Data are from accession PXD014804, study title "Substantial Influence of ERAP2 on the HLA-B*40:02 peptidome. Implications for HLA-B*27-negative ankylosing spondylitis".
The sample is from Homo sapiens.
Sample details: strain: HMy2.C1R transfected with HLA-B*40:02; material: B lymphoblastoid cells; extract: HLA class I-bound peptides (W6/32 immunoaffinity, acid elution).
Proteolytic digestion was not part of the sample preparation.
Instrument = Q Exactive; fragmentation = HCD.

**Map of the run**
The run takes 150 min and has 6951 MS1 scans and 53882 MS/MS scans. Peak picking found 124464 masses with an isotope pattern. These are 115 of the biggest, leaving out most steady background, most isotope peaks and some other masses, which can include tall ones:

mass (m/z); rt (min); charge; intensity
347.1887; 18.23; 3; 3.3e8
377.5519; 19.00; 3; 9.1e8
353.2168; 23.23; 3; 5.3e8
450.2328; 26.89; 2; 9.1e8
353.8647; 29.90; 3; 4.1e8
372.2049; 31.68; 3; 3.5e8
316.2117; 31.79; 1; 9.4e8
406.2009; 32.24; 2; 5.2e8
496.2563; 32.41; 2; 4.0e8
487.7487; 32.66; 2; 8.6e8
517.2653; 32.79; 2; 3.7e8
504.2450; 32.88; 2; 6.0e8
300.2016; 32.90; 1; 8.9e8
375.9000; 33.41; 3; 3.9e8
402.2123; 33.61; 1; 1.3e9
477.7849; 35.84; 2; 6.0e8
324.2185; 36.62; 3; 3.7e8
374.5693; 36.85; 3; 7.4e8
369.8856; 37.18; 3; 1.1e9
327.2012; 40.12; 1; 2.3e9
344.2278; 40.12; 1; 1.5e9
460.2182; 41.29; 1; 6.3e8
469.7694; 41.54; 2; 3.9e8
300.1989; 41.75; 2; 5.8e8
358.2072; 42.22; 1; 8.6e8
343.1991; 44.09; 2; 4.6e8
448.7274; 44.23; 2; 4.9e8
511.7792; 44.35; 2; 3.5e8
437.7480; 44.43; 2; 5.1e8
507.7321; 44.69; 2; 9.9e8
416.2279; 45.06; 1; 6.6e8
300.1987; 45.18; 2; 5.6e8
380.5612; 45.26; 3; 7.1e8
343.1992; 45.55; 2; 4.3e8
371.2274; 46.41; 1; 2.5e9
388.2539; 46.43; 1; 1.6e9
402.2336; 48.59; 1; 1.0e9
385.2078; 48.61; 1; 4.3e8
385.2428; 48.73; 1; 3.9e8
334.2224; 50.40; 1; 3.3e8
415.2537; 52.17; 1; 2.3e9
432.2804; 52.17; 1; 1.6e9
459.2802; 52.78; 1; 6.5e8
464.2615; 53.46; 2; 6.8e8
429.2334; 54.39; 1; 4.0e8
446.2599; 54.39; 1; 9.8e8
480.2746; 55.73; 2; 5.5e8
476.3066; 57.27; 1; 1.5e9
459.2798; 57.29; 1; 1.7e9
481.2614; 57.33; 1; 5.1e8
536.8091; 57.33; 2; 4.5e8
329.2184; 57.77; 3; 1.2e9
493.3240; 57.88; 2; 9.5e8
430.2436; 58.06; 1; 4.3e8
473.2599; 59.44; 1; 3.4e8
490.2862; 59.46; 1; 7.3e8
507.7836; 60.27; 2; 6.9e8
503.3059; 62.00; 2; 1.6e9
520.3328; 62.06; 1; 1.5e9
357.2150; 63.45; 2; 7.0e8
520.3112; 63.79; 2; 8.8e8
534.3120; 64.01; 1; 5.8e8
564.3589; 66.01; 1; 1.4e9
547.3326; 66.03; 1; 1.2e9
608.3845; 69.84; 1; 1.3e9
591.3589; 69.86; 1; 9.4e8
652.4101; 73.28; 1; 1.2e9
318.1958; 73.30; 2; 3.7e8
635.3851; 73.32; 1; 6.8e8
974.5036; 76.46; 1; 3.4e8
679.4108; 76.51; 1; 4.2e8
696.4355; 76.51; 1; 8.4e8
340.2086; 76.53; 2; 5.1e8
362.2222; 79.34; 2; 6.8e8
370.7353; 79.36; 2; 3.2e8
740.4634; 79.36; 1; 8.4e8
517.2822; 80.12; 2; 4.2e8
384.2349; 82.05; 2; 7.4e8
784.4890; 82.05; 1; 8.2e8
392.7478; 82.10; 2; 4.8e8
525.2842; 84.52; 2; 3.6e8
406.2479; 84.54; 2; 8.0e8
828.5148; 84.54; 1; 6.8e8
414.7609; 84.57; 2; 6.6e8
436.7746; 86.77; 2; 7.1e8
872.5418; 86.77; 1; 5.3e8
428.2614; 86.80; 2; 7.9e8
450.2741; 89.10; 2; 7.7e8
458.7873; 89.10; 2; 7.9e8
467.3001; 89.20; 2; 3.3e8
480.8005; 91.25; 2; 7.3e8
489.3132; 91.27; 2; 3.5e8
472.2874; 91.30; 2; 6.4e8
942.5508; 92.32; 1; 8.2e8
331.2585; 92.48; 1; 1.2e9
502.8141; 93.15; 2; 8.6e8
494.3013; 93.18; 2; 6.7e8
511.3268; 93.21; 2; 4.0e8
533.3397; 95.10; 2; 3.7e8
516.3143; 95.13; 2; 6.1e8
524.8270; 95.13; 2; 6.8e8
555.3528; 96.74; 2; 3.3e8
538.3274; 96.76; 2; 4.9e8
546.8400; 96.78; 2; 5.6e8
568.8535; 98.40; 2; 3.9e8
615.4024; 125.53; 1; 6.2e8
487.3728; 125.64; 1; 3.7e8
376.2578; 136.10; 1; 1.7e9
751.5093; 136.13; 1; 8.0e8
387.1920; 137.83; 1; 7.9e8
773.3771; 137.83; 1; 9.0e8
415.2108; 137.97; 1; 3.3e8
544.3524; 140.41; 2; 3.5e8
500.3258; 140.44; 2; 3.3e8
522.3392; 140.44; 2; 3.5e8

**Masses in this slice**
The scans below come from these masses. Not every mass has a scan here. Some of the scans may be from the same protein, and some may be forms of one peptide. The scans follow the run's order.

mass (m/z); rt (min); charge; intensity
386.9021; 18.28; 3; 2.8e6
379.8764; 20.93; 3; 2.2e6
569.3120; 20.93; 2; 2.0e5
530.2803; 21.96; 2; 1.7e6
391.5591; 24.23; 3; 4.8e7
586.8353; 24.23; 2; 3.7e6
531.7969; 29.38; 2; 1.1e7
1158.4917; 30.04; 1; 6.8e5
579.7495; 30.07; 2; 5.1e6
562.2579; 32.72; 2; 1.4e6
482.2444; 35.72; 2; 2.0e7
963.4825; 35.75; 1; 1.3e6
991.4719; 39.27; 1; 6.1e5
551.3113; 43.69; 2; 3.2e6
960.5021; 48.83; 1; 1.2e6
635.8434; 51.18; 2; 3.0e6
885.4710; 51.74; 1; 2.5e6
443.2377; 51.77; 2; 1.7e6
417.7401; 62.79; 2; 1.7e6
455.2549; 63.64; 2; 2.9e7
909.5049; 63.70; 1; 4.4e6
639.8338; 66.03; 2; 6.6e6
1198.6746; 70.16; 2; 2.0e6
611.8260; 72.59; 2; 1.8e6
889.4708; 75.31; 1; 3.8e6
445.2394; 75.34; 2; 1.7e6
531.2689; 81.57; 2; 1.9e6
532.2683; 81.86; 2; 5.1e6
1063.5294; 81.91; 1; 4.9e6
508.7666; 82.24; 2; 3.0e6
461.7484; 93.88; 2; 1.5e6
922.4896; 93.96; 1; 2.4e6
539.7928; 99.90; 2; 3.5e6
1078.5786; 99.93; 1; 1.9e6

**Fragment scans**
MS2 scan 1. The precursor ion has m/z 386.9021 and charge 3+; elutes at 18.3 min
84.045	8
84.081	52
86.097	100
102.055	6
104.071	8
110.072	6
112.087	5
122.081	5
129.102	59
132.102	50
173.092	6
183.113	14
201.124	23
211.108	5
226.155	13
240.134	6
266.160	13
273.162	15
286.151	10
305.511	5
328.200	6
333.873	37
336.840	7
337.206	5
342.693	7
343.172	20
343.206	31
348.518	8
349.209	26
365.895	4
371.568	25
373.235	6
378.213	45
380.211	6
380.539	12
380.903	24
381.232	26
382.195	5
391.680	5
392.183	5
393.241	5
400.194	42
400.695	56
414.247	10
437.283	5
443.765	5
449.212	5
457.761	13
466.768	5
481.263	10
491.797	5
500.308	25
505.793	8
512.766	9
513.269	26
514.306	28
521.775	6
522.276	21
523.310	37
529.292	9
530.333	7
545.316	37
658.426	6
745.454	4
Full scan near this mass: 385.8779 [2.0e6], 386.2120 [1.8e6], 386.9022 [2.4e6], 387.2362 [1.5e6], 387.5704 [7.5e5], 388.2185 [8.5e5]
Interpretation: REKSKRELL - confident
Protein: Enhancer of polycomb homolog 1 (EPC1, Q9H2F5)
Fragment matches: 86.097 [immonium L/I] | 84.081 [immonium K-NH3] | 132.102 [y(1)] | 514.306 [b(8)^2] | 381.232 [p-NH3^3] | 380.903 [p-H2O^3] | 457.761 [b(7)^2] | 286.151 [b(2)] | 414.247 [b(3)] | 84.045 [immonium E-H2O] | 505.793 [b(8)-NH3^2] | 530.333 [y(4)] | 373.235 [y(6)^2] | 102.055 [immonium E] | 658.426 [y(5)] | 112.087 [immonium R-NH3] | 393.241 [b(6)^2] | 437.283 [y(7)^2] | 745.454 [y(6)]

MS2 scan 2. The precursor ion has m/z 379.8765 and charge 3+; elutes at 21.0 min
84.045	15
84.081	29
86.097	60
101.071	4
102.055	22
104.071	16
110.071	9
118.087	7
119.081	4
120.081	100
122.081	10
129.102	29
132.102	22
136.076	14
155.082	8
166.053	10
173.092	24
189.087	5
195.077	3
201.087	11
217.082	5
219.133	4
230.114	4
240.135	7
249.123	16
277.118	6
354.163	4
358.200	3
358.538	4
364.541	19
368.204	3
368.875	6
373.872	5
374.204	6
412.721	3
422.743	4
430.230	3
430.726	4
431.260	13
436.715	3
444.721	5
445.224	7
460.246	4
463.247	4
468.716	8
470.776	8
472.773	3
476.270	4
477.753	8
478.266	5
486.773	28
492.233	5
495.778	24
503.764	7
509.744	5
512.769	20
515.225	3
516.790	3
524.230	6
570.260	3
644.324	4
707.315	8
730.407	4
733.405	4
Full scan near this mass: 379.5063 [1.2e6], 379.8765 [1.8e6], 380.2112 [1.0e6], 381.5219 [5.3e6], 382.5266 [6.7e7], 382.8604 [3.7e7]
Interpretation: FEKEKKESL - confident
Protein: Sestrin-3 (SESN3, P58005)
Fragment matches: 120.081 [immonium F] | 86.097 [immonium L/I] | 84.081 [immonium K-NH3] | 486.773 [y(8)-H2O^2] | 495.778 [y(8)^2] | 132.102 [y(1)] | 102.055 [immonium E] | 249.123 [a(2)] | 84.045 [immonium E-H2O] | 431.260 [y(7)^2] | 503.764 [b(8)^2] | 374.204 [p-NH3^3] | 277.118 [b(2)] | 217.082 [internal-ES] | 373.872 [p-H2O^3] | 189.087 [internal-ES-CO] | 733.405 [y(6)] | 422.743 [y(7)-NH3^2] | 476.270 [y(4)] | 219.133 [y(2)] | 460.246 [b(7)^2] | 358.200 [y(6)-H2O^2]

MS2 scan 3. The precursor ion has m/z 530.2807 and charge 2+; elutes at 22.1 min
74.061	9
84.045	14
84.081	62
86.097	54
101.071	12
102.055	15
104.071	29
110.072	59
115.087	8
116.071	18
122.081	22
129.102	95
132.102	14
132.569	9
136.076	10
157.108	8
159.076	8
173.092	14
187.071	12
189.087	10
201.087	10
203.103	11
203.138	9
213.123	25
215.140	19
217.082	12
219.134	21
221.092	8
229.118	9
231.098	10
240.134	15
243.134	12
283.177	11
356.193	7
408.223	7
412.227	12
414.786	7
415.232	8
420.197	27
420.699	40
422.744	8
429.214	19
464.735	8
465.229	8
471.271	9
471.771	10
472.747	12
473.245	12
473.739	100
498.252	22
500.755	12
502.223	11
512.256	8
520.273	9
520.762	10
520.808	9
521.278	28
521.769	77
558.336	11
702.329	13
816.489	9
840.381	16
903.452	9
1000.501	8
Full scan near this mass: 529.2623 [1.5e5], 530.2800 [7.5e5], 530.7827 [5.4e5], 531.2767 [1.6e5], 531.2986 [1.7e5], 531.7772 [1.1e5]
Interpretation: RESEQARAL - likely / SERERAQAL - unlikely
More than one peptide fits the precursor and some of the fragments.
Protein: Rho guanine nucleotide exchange factor 2 (ARHGEF2, Q92974), if the peptide is right
Fragment matches, assuming the first: 521.769 [p-NH3^2] | 86.097 [immonium L/I] | 420.699 [b(7)-NH3^2] | 521.278 [p-H2O^2] | 429.214 [b(7)^2] | 102.055 [immonium E] | 132.102 [y(1)] | 84.045 [immonium E-H2O] | 101.071 [immonium Q] | 558.336 [y(5)] | 502.223 [b(4)] | 203.138 [y(2)] | 903.452 [y(8)] | 464.735 [b(8)^2]

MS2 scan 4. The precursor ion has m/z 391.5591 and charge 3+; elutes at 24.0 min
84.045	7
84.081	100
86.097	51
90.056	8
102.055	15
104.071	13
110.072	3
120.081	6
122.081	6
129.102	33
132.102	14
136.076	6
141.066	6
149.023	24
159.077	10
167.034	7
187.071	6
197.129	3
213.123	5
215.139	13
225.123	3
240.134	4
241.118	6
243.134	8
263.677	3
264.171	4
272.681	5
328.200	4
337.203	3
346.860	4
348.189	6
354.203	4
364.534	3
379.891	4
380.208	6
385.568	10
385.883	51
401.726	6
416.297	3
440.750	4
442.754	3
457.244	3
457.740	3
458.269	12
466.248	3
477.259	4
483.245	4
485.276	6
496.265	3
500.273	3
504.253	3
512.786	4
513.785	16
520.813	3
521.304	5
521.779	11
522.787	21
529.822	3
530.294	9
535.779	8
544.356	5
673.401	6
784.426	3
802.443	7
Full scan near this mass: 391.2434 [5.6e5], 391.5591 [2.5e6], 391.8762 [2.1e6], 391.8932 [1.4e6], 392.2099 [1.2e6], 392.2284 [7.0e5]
Interpretation: KELEEQRKL - confident
Protein: Pre-mRNA-splicing factor SLU7 (SLU7, O95391)
Fragment matches: 84.081 [immonium K-NH3] | 385.883 [p-NH3^3] | 86.097 [immonium L/I] | 522.787 [y(8)^2] | 513.785 [y(8)-H2O^2] | 102.055 [immonium E] | 132.102 [y(1)] | 458.269 [y(7)^2] | 802.443 [y(6)] | 84.045 [immonium E-H2O] | 241.118 [b(2)-NH3] | 673.401 [y(5)] | 401.726 [y(6)^2] | 544.356 [y(4)] | 272.681 [y(4)^2] | 240.134 [b(2)-H2O] | 354.203 [b(3)-NH3] | 328.200 [y(5)-H2O^2] | 483.245 [b(4)-NH3] | 264.171 [y(4)-NH3^2] | 457.244 [b(7)^2] | 500.273 [b(4)] | 337.203 [y(5)^2] | 784.426 [y(6)-H2O] | 416.297 [y(3)]

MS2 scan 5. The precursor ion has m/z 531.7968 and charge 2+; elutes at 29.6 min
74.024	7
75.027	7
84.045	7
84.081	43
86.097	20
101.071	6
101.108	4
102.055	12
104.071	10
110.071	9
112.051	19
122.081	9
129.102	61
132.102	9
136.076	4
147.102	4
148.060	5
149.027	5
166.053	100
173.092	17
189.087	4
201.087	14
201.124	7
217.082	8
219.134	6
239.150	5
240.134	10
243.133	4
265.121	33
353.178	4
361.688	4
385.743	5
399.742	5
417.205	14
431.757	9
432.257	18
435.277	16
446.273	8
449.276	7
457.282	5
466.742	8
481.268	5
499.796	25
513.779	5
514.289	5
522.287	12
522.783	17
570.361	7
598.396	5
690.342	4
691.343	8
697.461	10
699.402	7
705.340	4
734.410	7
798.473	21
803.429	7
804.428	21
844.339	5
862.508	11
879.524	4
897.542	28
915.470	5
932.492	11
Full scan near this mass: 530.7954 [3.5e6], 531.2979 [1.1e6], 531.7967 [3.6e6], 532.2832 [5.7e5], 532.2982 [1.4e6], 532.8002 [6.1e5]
Interpretation: AEKKIEVVM[+15.9949] - confident
Protein: Protein furry homolog-like (FRYL, O94915)
Fragment matches: 166.053 [y(1)] | 84.081 [immonium K-NH3] | 265.121 [y(2)] | 897.542 [b(8)] | 499.796 [p-CH4SO^2] | 798.473 [b(7)] | 86.097 [immonium L/I] | 173.092 [a(2)] | 201.087 [b(2)] | 102.055 [immonium E] | 862.508 [y(7)] | 431.757 [y(7)^2] | 201.124 [y(2)-CH4SO] | 699.402 [b(6)] | 570.361 [b(5)] | 449.276 [b(8)^2] | 734.410 [y(6)] | 84.045 [immonium E-H2O] | 399.742 [b(7)^2] | 457.282 [b(4)] | 101.108 [immonium K] | 879.524 [b(8)-H2O]

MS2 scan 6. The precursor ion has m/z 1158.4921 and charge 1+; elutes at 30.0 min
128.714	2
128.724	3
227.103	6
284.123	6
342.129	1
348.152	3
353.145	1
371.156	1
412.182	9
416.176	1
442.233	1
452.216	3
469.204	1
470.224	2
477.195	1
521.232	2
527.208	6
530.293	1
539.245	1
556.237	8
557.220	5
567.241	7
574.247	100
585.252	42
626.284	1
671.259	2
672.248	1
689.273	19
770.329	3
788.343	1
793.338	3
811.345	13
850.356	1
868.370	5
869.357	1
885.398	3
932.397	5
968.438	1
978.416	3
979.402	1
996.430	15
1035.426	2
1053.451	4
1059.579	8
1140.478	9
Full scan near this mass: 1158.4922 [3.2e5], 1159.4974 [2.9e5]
Interpretation: PEGSVDPEGQGS - confident
Protein: Histone-binding protein RBBP4 (RBBP4, Q09028)
Fragment matches: 574.247 [y(6)] | 585.252 [b(6)] | 689.273 [y(7)] | 996.430 [b(10)] | 811.345 [b(8)] | 1140.478 [p-H2O] | 412.182 [internal-PEGQ] | 556.237 [y(6)-H2O] | 567.241 [b(6)-H2O] | 227.103 [b(2)] | 284.123 [b(3)] | 868.370 [b(9)] | 932.397 [y(10)] | 557.220 [y(6)-NH3] | 1053.451 [b(11)] | 770.329 [y(8)-H2O] | 978.416 [b(10)-H2O] | 348.152 [y(4)] | 793.338 [b(8)-H2O] | 671.259 [y(7)-H2O] | 470.224 [b(5)] | 442.233 [a(5)] | 788.343 [y(8)] | 342.129 [internal-DPE] | 672.248 [y(7)-NH3] | 850.356 [b(9)-H2O] | 371.156 [b(4)] | 469.204 [internal-PEGQG] | 979.402 [b(10)-NH3] | 477.195 [y(5)] | 968.438 [a(10)]

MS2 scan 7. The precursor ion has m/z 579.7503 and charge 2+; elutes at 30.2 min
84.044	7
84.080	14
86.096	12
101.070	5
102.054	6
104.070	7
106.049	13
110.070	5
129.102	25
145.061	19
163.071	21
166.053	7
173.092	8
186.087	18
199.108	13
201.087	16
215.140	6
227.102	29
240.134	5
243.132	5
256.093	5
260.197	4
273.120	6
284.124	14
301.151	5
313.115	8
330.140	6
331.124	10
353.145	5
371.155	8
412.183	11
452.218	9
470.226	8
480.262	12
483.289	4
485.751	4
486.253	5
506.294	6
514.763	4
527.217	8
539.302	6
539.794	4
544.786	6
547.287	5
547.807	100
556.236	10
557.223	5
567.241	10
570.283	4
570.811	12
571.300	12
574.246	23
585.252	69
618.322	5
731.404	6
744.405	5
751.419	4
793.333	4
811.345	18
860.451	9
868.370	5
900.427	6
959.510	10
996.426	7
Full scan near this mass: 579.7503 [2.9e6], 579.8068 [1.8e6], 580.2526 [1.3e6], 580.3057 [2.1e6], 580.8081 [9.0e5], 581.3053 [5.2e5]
Same neutral mass as scan 6, in a different charge state and at about the same time. The peaks in common include scan 6's b(3), b(4), b(5), b(6), b(8), b(9), b(10) and y(6).
Interpretation: PEGSVDPEGQGS - confident
Protein: Histone-binding protein RBBP4 (RBBP4, Q09028)
Fragment matches: 585.252 [b(6)] | 227.102 [b(2)] | 574.246 [y(6)] | 163.071 [y(2)] | 145.061 [y(2)-H2O] | 811.345 [b(8)] | 186.087 [internal-GQ] | 284.124 [b(3)] | 199.108 [a(2)] | 106.049 [y(1)] | 412.183 [internal-PEGQ] | 567.241 [b(6)-H2O] | 331.124 [y(4)-NH3] | 556.236 [y(6)-H2O] | 452.218 [b(5)-H2O] | 371.155 [b(4)] | 470.226 [b(5)] | 996.426 [b(10)] | 84.044 [immonium E-H2O] | 102.054 [immonium E] | 273.120 [y(3)-H2O] | 330.140 [y(4)-H2O] | 101.070 [immonium Q] | 868.370 [b(9)] | 557.223 [y(6)-NH3] | 353.145 [b(4)-H2O] | 793.333 [b(8)-H2O]

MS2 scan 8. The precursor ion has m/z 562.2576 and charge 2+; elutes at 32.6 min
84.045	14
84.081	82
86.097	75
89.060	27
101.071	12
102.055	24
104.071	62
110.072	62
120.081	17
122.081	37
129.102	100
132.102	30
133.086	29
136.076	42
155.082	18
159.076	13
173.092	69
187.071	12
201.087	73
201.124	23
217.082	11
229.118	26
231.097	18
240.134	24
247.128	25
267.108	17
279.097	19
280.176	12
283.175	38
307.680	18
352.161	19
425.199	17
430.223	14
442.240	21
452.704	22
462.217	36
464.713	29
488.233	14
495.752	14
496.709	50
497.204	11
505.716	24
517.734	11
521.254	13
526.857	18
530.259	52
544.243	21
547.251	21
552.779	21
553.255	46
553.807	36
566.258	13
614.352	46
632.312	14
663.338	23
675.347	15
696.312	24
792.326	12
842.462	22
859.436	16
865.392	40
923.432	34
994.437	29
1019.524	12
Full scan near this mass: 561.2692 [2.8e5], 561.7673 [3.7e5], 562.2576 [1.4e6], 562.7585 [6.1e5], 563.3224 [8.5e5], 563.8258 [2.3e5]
Interpretation: AETM[+15.9949]KHYDL - confident
Protein: Protein furry homolog-like (FRYL, O94915)
Fragment matches: 84.081 [immonium K-NH3] | 86.097 [immonium L/I] | 201.087 [b(2)] | 173.092 [a(2)] | 110.072 [immonium H] | 530.259 [p-CH4SO^2] | 496.709 [b(8)^2] | 553.255 [p-H2O^2] | 136.076 [immonium Y] | 462.217 [y(7)^2] | 923.432 [y(7)] | 132.102 [y(1)] | 229.118 [y(2)-H2O] | 247.128 [y(2)] | 696.312 [b(6)-H2O] | 102.055 [immonium E] | 547.251 [y(4)] | 859.436 [y(7)-CH4SO] | 675.347 [y(5)] | 84.045 [immonium E-H2O] | 517.734 [y(8)-H2O^2]

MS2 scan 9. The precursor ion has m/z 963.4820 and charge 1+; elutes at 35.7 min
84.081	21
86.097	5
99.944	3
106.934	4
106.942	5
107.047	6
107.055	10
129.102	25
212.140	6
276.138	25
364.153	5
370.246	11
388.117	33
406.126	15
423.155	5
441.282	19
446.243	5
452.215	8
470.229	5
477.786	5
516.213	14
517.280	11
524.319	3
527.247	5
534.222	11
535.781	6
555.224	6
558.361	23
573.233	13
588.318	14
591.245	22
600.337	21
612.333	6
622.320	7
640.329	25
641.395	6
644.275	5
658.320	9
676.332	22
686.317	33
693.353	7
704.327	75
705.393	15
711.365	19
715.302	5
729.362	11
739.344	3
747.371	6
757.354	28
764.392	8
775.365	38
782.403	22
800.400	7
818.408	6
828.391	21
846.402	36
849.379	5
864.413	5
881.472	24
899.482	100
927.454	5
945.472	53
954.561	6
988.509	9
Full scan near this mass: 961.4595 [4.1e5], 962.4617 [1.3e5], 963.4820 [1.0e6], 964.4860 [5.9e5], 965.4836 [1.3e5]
Interpretation: EEM[+15.9949]KGIAAV - confident
Protein: Acid ceramidase (ASAH1, Q13510)
Fragment matches: 899.482 [p-CH4SO] | 704.327 [b(6)] | 945.472 [p-H2O] | 775.365 [b(7)] | 846.402 [b(8)] | 686.317 [b(6)-H2O] | 757.354 [b(7)-H2O] | 276.138 [internal-M[+15.9949]K] | 640.329 [b(6)-CH4SO] | 558.361 [y(6)] | 676.332 [a(6)] | 782.403 [b(8)-CH4SO] | 591.245 [b(5)] | 828.391 [b(8)-H2O] | 84.081 [immonium K-NH3] | 711.365 [b(7)-CH4SO] | 705.393 [y(7)] | 406.126 [b(3)] | 516.213 [b(4)-H2O] | 573.233 [b(5)-H2O] | 534.222 [b(4)] | 370.246 [internal-KGIA] | 747.371 [a(7)] | 818.408 [a(8)] | 641.395 [y(7)-CH4SO] | 86.097 [immonium L/I] | 527.247 [b(5)-CH4SO] | 446.243 [internal-M[+15.9949]KGI]

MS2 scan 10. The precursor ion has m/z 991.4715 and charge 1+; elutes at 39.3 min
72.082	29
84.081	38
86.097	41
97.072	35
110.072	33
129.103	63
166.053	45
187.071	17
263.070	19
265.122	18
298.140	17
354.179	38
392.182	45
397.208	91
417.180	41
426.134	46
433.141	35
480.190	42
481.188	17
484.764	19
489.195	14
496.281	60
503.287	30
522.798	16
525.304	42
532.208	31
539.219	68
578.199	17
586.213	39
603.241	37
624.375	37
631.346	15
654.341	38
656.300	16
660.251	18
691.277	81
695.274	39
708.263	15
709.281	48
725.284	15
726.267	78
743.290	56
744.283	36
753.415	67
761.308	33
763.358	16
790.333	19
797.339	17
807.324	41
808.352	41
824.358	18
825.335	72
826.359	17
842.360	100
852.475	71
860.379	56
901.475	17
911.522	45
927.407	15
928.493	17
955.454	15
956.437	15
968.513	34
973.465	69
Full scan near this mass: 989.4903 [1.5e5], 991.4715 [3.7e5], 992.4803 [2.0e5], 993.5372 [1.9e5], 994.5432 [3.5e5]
Interpretation: GESSQNGTVL - confident
Protein: Cell cycle progression protein 1 (CCPG1, Q9ULG6)
Fragment matches: 842.360 [b(9)-H2O] | 973.465 [p-H2O] | 860.379 [b(9)] | 743.290 [b(8)-H2O] | 86.097 [immonium L/I] | 586.213 [b(6)-NH3] | 603.241 [b(6)] | 744.283 [b(8)-NH3] | 761.308 [b(8)] | 503.287 [y(5)] | 72.082 [immonium V] | 660.251 [b(7)] | 187.071 [b(2)] | 631.346 [y(6)] | 489.195 [b(5)]

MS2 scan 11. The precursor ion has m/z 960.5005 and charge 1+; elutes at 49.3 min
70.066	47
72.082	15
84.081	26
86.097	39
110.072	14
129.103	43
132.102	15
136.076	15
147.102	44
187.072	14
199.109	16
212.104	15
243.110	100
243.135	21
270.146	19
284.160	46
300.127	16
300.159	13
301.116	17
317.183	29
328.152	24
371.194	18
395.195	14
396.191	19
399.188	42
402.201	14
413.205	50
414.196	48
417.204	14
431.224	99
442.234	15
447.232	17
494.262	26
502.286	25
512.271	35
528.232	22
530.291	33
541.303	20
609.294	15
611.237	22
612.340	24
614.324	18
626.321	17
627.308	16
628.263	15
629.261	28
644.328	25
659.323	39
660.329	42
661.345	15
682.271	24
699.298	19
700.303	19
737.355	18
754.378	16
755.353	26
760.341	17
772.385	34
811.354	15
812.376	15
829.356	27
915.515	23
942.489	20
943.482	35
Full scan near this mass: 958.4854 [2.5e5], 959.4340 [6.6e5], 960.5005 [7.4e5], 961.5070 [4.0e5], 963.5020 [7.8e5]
Interpretation: LESTVNQGL - confident
Protein: Kinetochore protein NDC80 homolog (NDC80, O14777)
Fragment matches: 431.224 [y(4)] | 413.205 [b(4)-H2O] | 414.196 [y(4)-NH3] | 86.097 [immonium L/I] | 943.482 [p-NH3] | 512.271 [b(5)-H2O] | 772.385 [b(7)] | 317.183 [y(3)] | 755.353 [b(7)-NH3] | 644.328 [b(6)] | 243.135 [b(2)] | 942.489 [p-H2O] | 626.321 [b(6)-H2O] | 754.378 [b(7)-H2O] | 812.376 [b(8)-NH3] | 72.082 [immonium V] | 132.102 [y(1)] | 402.201 [internal-STVN]

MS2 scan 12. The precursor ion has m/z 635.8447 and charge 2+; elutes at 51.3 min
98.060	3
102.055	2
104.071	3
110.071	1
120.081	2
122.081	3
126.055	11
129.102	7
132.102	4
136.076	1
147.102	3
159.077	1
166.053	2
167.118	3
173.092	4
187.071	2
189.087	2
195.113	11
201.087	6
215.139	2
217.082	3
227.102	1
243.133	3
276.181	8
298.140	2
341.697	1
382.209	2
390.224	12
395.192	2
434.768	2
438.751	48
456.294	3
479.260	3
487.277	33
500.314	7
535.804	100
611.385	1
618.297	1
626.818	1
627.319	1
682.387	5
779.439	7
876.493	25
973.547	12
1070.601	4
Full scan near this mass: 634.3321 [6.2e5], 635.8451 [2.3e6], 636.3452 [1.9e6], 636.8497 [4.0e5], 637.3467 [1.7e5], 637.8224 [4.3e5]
Interpretation: AEPPPPPEPARI - confident
Protein: CD99 antigen-like protein 2 (CD99L2, Q8TCZ2)
Fragment matches: 535.804 [y(10)^2] | 438.751 [y(8)^2] | 487.277 [y(9)^2] | 876.493 [y(8)] | 973.547 [y(9)] | 390.224 [y(7)^2] | 195.113 [internal-PP] | 779.439 [y(7)] | 201.087 [b(2)] | 682.387 [y(6)] | 1070.601 [y(10)] | 132.102 [y(1)] | 173.092 [a(2)] | 167.118 [internal-PP-CO] | 456.294 [y(4)] | 102.055 [immonium E] | 298.140 [b(3)] | 395.192 [b(4)] | 341.697 [y(6)^2] | 227.102 [internal-EP]

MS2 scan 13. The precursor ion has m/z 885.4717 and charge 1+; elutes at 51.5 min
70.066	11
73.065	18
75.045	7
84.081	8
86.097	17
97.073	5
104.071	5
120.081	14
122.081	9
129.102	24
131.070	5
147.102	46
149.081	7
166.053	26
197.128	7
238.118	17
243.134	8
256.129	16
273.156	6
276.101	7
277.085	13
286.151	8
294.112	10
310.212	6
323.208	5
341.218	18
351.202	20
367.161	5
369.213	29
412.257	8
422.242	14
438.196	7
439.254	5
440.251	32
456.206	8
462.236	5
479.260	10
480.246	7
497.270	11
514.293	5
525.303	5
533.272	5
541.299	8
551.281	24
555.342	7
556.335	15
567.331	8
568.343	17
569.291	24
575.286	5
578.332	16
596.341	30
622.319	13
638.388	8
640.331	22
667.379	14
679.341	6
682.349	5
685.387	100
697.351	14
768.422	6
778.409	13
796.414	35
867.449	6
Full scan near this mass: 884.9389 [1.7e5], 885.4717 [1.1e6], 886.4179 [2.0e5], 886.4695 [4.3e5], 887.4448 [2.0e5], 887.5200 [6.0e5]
Interpretation: PGTEAIAGVA - probable / AEPGTIAGVA - unlikely
More than one peptide fits the precursor and some of the fragments.
Fragment matches, assuming the first: 796.414 [b(9)] | 569.291 [b(6)] | 551.281 [b(6)-H2O] | 640.331 [b(7)] | 341.218 [internal-IAGV] | 86.097 [immonium L/I] | 256.129 [b(3)] | 697.351 [b(8)] | 622.319 [b(7)-H2O] | 778.409 [b(9)-H2O] | 70.066 [immonium P] | 456.206 [b(5)] | 541.299 [a(6)] | 438.196 [b(5)-H2O] | 768.422 [a(9)] | 679.341 [b(8)-H2O] | 867.449 [p-H2O]

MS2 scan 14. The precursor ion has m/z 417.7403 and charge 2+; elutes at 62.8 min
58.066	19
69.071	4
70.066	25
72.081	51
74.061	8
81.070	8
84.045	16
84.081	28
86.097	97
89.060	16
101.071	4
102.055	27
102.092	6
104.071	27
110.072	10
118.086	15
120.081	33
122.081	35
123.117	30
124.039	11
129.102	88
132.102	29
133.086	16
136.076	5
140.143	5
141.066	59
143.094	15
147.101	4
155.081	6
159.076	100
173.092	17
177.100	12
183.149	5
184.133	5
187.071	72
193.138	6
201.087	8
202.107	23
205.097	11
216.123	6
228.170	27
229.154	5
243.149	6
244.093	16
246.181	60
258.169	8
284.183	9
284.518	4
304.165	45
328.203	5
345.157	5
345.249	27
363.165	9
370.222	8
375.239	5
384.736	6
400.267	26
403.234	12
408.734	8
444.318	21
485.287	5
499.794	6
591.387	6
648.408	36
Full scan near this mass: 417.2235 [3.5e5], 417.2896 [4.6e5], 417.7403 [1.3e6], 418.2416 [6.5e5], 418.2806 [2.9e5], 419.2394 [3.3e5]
Interpretation: GEGFVVKV - confident
Protein: Heterogeneous nuclear ribonucleoprotein H (HNRNPH1, P31943)
Fragment matches: 159.076 [a(2)] | 187.071 [b(2)] | 246.181 [y(2)] | 72.081 [immonium V] | 304.165 [internal-GFV] | 648.408 [y(6)] | 120.081 [immonium F] | 84.081 [immonium K-NH3] | 102.055 [immonium E] | 345.249 [y(3)] | 228.170 [y(2)-H2O] | 444.318 [y(4)] | 244.093 [b(3)] | 84.045 [immonium E-H2O] | 118.086 [y(1)] | 403.234 [internal-GFVV] | 408.734 [p-H2O^2] | 591.387 [y(5)] | 229.154 [y(2)-NH3]

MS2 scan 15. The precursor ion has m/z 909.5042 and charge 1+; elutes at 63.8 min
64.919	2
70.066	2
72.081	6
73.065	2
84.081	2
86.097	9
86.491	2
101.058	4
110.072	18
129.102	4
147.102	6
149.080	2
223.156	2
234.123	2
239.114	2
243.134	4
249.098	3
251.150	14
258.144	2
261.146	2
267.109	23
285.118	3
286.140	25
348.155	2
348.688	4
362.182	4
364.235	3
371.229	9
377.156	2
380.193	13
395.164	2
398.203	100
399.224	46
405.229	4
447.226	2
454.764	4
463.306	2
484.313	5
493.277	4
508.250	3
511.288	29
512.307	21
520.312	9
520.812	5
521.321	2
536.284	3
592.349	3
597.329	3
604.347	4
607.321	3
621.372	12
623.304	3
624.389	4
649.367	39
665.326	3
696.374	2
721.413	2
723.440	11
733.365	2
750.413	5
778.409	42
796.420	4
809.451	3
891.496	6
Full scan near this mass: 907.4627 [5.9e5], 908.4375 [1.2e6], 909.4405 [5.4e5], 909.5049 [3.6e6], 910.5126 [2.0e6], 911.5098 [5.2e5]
Interpretation: ADVIIHEI - confident
Protein: Aminopeptidase B (RNPEP, Q9H4A4)
Fragment matches: 398.203 [y(3)] | 399.224 [b(4)] | 778.409 [b(7)] | 649.367 [b(6)] | 511.288 [y(4)] | 286.140 [b(3)] | 267.109 [internal-HE] | 512.307 [b(5)] | 110.072 [immonium H] | 251.150 [internal-IH] | 380.193 [y(3)-H2O] | 621.372 [a(6)] | 723.440 [y(6)] | 371.229 [a(4)] | 86.097 [immonium L/I] | 891.496 [p-H2O] | 72.081 [immonium V] | 750.413 [a(7)] | 484.313 [a(5)] | 493.277 [y(4)-H2O] | 243.134 [y(2)-H2O] | 249.098 [internal-HE-H2O] | 364.235 [internal-IIH] | 223.156 [internal-IH-CO] | 463.306 [internal-VIIH] | 261.146 [y(2)] | 258.144 [a(3)] | 239.114 [internal-HE-CO]

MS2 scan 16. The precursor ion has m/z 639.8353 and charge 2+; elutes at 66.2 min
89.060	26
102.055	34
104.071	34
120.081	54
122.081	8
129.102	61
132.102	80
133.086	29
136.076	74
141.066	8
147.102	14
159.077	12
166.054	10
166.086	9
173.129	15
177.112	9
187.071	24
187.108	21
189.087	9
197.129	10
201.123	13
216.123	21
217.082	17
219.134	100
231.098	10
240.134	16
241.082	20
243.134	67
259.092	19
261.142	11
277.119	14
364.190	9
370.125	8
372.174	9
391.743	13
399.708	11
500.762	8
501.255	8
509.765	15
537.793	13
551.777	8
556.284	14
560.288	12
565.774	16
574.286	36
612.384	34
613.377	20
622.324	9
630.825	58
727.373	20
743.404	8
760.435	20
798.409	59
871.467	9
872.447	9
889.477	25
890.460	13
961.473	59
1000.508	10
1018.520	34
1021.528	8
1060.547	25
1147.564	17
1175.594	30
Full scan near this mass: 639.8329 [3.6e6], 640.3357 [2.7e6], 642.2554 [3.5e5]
Interpretation: KEKNLFEEEL - confident
Protein: Hyaluronan mediated motility receptor (HMMR, O75330)
Fragment matches: 132.102 [y(1)] | 243.134 [y(2)-H2O] | 630.825 [p-H2O^2] | 120.081 [immonium F] | 574.286 [b(9)^2] | 1018.520 [b(8)] | 102.055 [immonium E] | 889.477 [b(7)] | 760.435 [b(6)] | 1147.564 [b(9)] | 240.134 [b(2)-H2O] | 565.774 [b(9)-NH3^2] | 509.765 [b(8)^2] | 261.142 [y(2)] | 1000.508 [b(8)-H2O] | 372.174 [y(3)-H2O] | 872.447 [b(7)-NH3] | 871.467 [b(7)-H2O] | 743.404 [b(6)-NH3] | 501.255 [b(8)-NH3^2] | 500.762 [b(8)-H2O^2] | 1021.528 [y(8)]

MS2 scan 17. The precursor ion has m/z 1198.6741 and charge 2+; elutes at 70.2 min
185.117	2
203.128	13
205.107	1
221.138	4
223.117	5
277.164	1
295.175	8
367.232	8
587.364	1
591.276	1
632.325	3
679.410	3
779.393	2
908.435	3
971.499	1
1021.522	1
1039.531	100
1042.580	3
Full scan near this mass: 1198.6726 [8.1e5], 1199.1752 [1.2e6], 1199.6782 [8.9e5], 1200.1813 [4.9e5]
Interpretation: none found

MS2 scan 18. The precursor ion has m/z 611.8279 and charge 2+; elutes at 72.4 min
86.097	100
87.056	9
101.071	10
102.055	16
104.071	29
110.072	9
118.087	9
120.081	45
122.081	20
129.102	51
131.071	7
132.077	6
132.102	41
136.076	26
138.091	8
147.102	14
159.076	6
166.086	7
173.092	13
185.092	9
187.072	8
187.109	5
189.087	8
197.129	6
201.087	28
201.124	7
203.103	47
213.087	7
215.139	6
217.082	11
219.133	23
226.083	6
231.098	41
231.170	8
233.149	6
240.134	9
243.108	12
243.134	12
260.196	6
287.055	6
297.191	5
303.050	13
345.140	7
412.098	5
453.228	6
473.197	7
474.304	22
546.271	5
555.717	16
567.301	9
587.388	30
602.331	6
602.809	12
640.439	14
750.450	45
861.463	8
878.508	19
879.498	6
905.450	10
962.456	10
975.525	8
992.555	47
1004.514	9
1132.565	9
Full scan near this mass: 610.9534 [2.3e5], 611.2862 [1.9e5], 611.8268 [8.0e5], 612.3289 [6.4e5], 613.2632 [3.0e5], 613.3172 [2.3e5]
Interpretation: TENQYLRVSL - confident
Protein: Cell cycle progression protein 1 (CCPG1, Q9ULG6)
Fragment matches: 86.097 [immonium L/I] | 203.103 [a(2)] | 992.555 [y(8)] | 750.450 [y(6)] | 231.098 [b(2)] | 132.102 [y(1)] | 587.388 [y(5)] | 136.076 [immonium Y] | 219.133 [y(2)] | 474.304 [y(4)] | 878.508 [y(7)] | 102.055 [immonium E] | 243.108 [internal-NQ] | 905.450 [b(7)] | 101.071 [immonium Q] | 1004.514 [b(8)] | 87.056 [immonium N] | 975.525 [y(8)-NH3] | 473.197 [b(4)] | 213.087 [b(2)-H2O] | 201.124 [y(2)-H2O] | 345.140 [b(3)] | 453.228 [b(7)^2] | 546.271 [b(9)^2] | 187.109 [internal-VS]

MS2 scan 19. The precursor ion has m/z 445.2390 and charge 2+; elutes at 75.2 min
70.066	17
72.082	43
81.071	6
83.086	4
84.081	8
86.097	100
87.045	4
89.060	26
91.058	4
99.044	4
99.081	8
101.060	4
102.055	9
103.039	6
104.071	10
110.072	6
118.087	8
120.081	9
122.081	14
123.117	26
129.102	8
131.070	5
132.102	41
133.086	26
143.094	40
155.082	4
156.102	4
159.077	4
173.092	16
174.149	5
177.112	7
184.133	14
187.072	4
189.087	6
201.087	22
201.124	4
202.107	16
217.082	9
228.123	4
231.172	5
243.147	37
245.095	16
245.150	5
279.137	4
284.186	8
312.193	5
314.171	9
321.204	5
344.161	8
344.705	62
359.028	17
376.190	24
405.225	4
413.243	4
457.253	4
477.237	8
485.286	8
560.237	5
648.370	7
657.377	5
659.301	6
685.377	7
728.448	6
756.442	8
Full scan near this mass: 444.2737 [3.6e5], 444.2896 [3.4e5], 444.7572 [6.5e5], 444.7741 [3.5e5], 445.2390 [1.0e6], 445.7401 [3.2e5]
Interpretation: AELVTPM[+15.9949]L - confident
Protein: Eukaryotic translation initiation factor 4 gamma 3 (EIF4G3, O43432)
Fragment matches: 86.097 [immonium L/I] | 72.082 [immonium V] | 132.102 [y(1)] | 376.190 [y(3)] | 201.087 [b(2)] | 70.066 [immonium P] | 173.092 [a(2)] | 314.171 [b(3)] | 102.055 [immonium E] | 477.237 [y(4)] | 312.193 [y(3)-CH4SO] | 279.137 [y(2)] | 413.243 [b(4)]

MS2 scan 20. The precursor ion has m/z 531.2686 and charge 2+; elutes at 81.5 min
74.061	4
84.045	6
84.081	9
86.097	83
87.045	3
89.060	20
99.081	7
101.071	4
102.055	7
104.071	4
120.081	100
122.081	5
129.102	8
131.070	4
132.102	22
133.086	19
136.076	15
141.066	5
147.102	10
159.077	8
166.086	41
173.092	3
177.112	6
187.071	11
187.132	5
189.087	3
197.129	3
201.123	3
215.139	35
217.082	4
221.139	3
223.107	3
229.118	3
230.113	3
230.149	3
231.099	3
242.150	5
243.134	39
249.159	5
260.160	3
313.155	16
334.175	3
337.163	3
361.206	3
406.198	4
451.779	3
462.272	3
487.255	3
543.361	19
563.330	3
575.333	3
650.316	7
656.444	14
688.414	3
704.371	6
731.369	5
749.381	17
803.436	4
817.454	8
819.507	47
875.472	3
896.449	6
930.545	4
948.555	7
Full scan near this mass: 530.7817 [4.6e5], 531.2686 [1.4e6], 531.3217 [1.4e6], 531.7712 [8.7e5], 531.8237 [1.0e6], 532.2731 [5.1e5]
Interpretation: GETKAYVFF - confident
Protein: Tribbles homolog 1 (TRIB1, Q96RU8) (or a close relative)
Fragment matches: 120.081 [immonium F] | 166.086 [y(1)] | 749.381 [b(7)] | 313.155 [y(2)] | 136.076 [immonium Y] | 187.071 [b(2)] | 84.081 [immonium K-NH3] | 159.077 [a(2)] | 102.055 [immonium E] | 650.316 [b(6)] | 896.449 [b(8)] | 84.045 [immonium E-H2O] | 731.369 [b(7)-H2O] | 74.061 [immonium T] | 487.255 [b(5)] | 334.175 [internal-AYV] | 462.272 [internal-KAYV] | 875.472 [y(7)]
Apparently also in the isolation window: LEYIARAIL, charge 2, m/z 531.32; its peaks: 132.102 [y(1)] | 243.134 [b(2)] | 406.198 [b(3)] | 543.361 [y(5)] | 656.444 [y(6)] | 817.454 [b(7)] | 819.507 [y(7)] | 930.545 [b(8)] | 948.555 [y(8)]

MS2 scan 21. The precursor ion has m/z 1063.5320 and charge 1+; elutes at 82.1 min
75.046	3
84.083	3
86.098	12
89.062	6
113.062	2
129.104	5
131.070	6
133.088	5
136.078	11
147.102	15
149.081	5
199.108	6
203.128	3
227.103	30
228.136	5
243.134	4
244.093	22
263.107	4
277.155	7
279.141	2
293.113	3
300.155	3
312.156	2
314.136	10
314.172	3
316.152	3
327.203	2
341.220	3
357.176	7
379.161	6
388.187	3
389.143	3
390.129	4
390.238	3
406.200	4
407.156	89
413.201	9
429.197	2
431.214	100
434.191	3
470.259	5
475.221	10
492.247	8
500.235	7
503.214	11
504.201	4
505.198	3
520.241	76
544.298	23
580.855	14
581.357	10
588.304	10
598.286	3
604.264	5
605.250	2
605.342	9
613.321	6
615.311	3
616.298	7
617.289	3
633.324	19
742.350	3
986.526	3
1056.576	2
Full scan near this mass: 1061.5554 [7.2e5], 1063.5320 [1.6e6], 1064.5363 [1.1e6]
Interpretation: NEYLLPESV - confident
Protein: Serine/threonine/tyrosine-interacting-like protein 1 (STYXL1, Q9Y6J8)
Fragment matches: 431.214 [y(4)] | 407.156 [b(3)] | 520.241 [b(4)] | 227.103 [internal-PE] | 544.298 [y(5)] | 244.093 [b(2)] | 633.324 [b(5)] | 86.098 [immonium L/I] | 136.078 [immonium Y] | 503.214 [b(4)-NH3] | 314.136 [internal-PES] | 413.201 [y(4)-H2O] | 492.247 [a(4)] | 277.155 [internal-YL] | 616.298 [b(5)-NH3] | 379.161 [a(3)] | 199.108 [internal-PE-CO] | 406.200 [internal-EYL] | 293.113 [internal-EY] | 388.187 [internal-EYL-H2O] | 615.311 [b(5)-H2O] | 390.238 [internal-YLL] | 316.152 [y(3)-H2O]

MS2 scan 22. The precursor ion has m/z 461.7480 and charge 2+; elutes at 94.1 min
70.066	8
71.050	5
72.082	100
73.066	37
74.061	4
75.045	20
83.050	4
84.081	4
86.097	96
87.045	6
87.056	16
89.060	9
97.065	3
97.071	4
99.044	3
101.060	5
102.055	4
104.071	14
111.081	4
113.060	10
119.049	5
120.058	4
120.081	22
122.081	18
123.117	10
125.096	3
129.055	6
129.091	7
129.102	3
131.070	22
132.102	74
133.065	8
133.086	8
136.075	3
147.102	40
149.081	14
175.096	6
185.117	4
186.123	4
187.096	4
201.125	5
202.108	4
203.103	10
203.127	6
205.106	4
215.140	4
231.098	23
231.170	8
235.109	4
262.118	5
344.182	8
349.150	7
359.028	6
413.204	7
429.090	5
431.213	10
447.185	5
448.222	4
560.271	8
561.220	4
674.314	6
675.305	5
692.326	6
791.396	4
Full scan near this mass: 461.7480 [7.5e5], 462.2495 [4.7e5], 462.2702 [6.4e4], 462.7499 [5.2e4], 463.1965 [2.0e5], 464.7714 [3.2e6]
Interpretation: TEISFNVL - confident
Protein: Solute carrier family 35 member E2B (SLC35E2B, P0CK96)
Fragment matches: 72.082 [immonium V] | 86.097 [immonium L/I] | 132.102 [y(1)] | 231.098 [b(2)] | 120.081 [immonium F] | 87.056 [immonium N] | 431.213 [b(4)] | 203.103 [a(2)] | 560.271 [b(5)-H2O] | 344.182 [b(3)] | 231.170 [y(2)] | 413.204 [b(4)-H2O] | 349.150 [internal-SFN] | 674.314 [b(6)-H2O] | 692.326 [b(6)] | 201.125 [internal-IS] | 262.118 [internal-FN] | 675.305 [b(6)-NH3] | 102.055 [immonium E] | 74.061 [a(1)] | 235.109 [internal-SF] | 791.396 [b(7)] | 448.222 [internal-SFNV]

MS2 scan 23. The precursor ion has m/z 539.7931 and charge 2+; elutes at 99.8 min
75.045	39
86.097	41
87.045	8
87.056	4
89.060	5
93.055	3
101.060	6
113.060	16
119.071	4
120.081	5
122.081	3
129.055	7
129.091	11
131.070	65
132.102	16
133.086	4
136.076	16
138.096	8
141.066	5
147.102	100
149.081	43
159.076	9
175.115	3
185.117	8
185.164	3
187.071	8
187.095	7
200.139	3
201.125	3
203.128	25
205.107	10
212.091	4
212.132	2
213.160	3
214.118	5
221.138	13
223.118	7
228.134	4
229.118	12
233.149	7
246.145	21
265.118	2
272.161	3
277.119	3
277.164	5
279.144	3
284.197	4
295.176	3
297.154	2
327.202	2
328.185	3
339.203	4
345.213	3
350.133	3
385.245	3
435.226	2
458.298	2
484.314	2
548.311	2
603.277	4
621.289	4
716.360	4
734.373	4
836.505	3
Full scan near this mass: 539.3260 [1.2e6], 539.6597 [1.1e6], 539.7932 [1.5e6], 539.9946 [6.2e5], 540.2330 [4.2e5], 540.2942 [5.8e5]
Interpretation: GEYTGLLVNL - confident
Protein: Solute carrier family 35 member E2B (SLC35E2B, P0CK96)
Fragment matches: 86.097 [immonium L/I] | 246.145 [y(2)] | 132.102 [y(1)] | 136.076 [immonium Y] | 229.118 [y(2)-NH3] | 159.076 [a(2)] | 187.071 [b(2)] | 603.277 [b(6)-H2O] | 87.056 [immonium N] | 284.197 [internal-GLL] | 716.360 [b(7)-H2O] | 621.289 [b(6)] | 228.134 [y(2)-H2O] | 734.373 [b(7)] | 272.161 [internal-TGL] | 385.245 [internal-TGLL] | 350.133 [b(3)] | 345.213 [y(3)] | 328.185 [y(3)-NH3] | 327.202 [y(3)-H2O] | 435.226 [internal-YTGL] | 458.298 [y(4)]

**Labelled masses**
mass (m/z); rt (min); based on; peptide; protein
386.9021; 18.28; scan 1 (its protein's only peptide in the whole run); REKSKRELL; EPC1 (rests on one peptide)
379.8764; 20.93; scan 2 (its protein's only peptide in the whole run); FEKEKKESL; SESN3 (rests on one peptide)
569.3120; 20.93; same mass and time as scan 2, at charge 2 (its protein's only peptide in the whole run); FEKEKKESL; SESN3 (rests on one peptide)
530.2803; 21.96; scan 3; RESEQARAL (uncertain); ARHGEF2, if the peptide is right
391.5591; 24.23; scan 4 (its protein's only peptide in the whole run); KELEEQRKL; SLU7 (rests on one peptide)
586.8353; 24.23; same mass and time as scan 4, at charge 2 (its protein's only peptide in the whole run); KELEEQRKL; SLU7 (rests on one peptide)
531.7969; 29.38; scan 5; AEKKIEVVM[+15.9949]; FRYL
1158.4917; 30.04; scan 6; PEGSVDPEGQGS; RBBP4
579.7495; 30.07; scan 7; PEGSVDPEGQGS; RBBP4
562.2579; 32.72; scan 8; AETM[+15.9949]KHYDL; FRYL
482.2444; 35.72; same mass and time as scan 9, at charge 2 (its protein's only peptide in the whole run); EEM[+15.9949]KGIAAV; ASAH1 (rests on one peptide)
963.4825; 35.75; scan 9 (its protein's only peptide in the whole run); EEM[+15.9949]KGIAAV; ASAH1 (rests on one peptide)
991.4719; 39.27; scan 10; GESSQNGTVL; CCPG1
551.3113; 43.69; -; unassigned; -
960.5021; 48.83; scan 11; LESTVNQGL; NDC80
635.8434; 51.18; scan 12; AEPPPPPEPARI; CD99L2
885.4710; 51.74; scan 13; PGTEAIAGVA; -
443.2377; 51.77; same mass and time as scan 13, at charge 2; PGTEAIAGVA; -
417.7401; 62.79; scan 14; GEGFVVKV; HNRNPH1
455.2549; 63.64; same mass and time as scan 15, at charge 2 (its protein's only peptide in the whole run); ADVIIHEI; RNPEP (rests on one peptide)
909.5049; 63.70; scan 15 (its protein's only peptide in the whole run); ADVIIHEI; RNPEP (rests on one peptide)
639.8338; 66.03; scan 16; KEKNLFEEEL; HMMR
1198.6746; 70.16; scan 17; unassigned; -
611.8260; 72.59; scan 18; TENQYLRVSL; CCPG1
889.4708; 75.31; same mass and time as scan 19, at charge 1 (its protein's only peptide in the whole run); AELVTPM[+15.9949]L; EIF4G3 (rests on one peptide)
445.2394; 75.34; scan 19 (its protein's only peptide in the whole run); AELVTPM[+15.9949]L; EIF4G3 (rests on one peptide)
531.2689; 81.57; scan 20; GETKAYVFF; TRIB1 (or a close relative)
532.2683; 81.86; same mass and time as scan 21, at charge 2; NEYLLPESV; STYXL1
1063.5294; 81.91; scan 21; NEYLLPESV; STYXL1
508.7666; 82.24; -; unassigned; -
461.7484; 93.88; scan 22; TEISFNVL; SLC35E2B
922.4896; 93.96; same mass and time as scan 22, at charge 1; TEISFNVL; SLC35E2B
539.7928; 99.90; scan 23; GEYTGLLVNL; SLC35E2B
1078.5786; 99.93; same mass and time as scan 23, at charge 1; GEYTGLLVNL; SLC35E2B

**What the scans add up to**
- Scans 5 and 8: 2 peptides of Protein furry homolog-like (FRYL, O94915). These scans cover residues 28-36 and 1882-1890 of its 3013 residues.
- Scans 10 and 18: 2 peptides of Cell cycle progression protein 1 (CCPG1, Q9ULG6). These scans cover residues 58-67 and 305-314 of its 757 residues.
- Scans 22 and 23: 2 peptides of Solute carrier family 35 member E2B (SLC35E2B, P0CK96). These scans cover residues 192-201 and 216-223 of its 405 residues.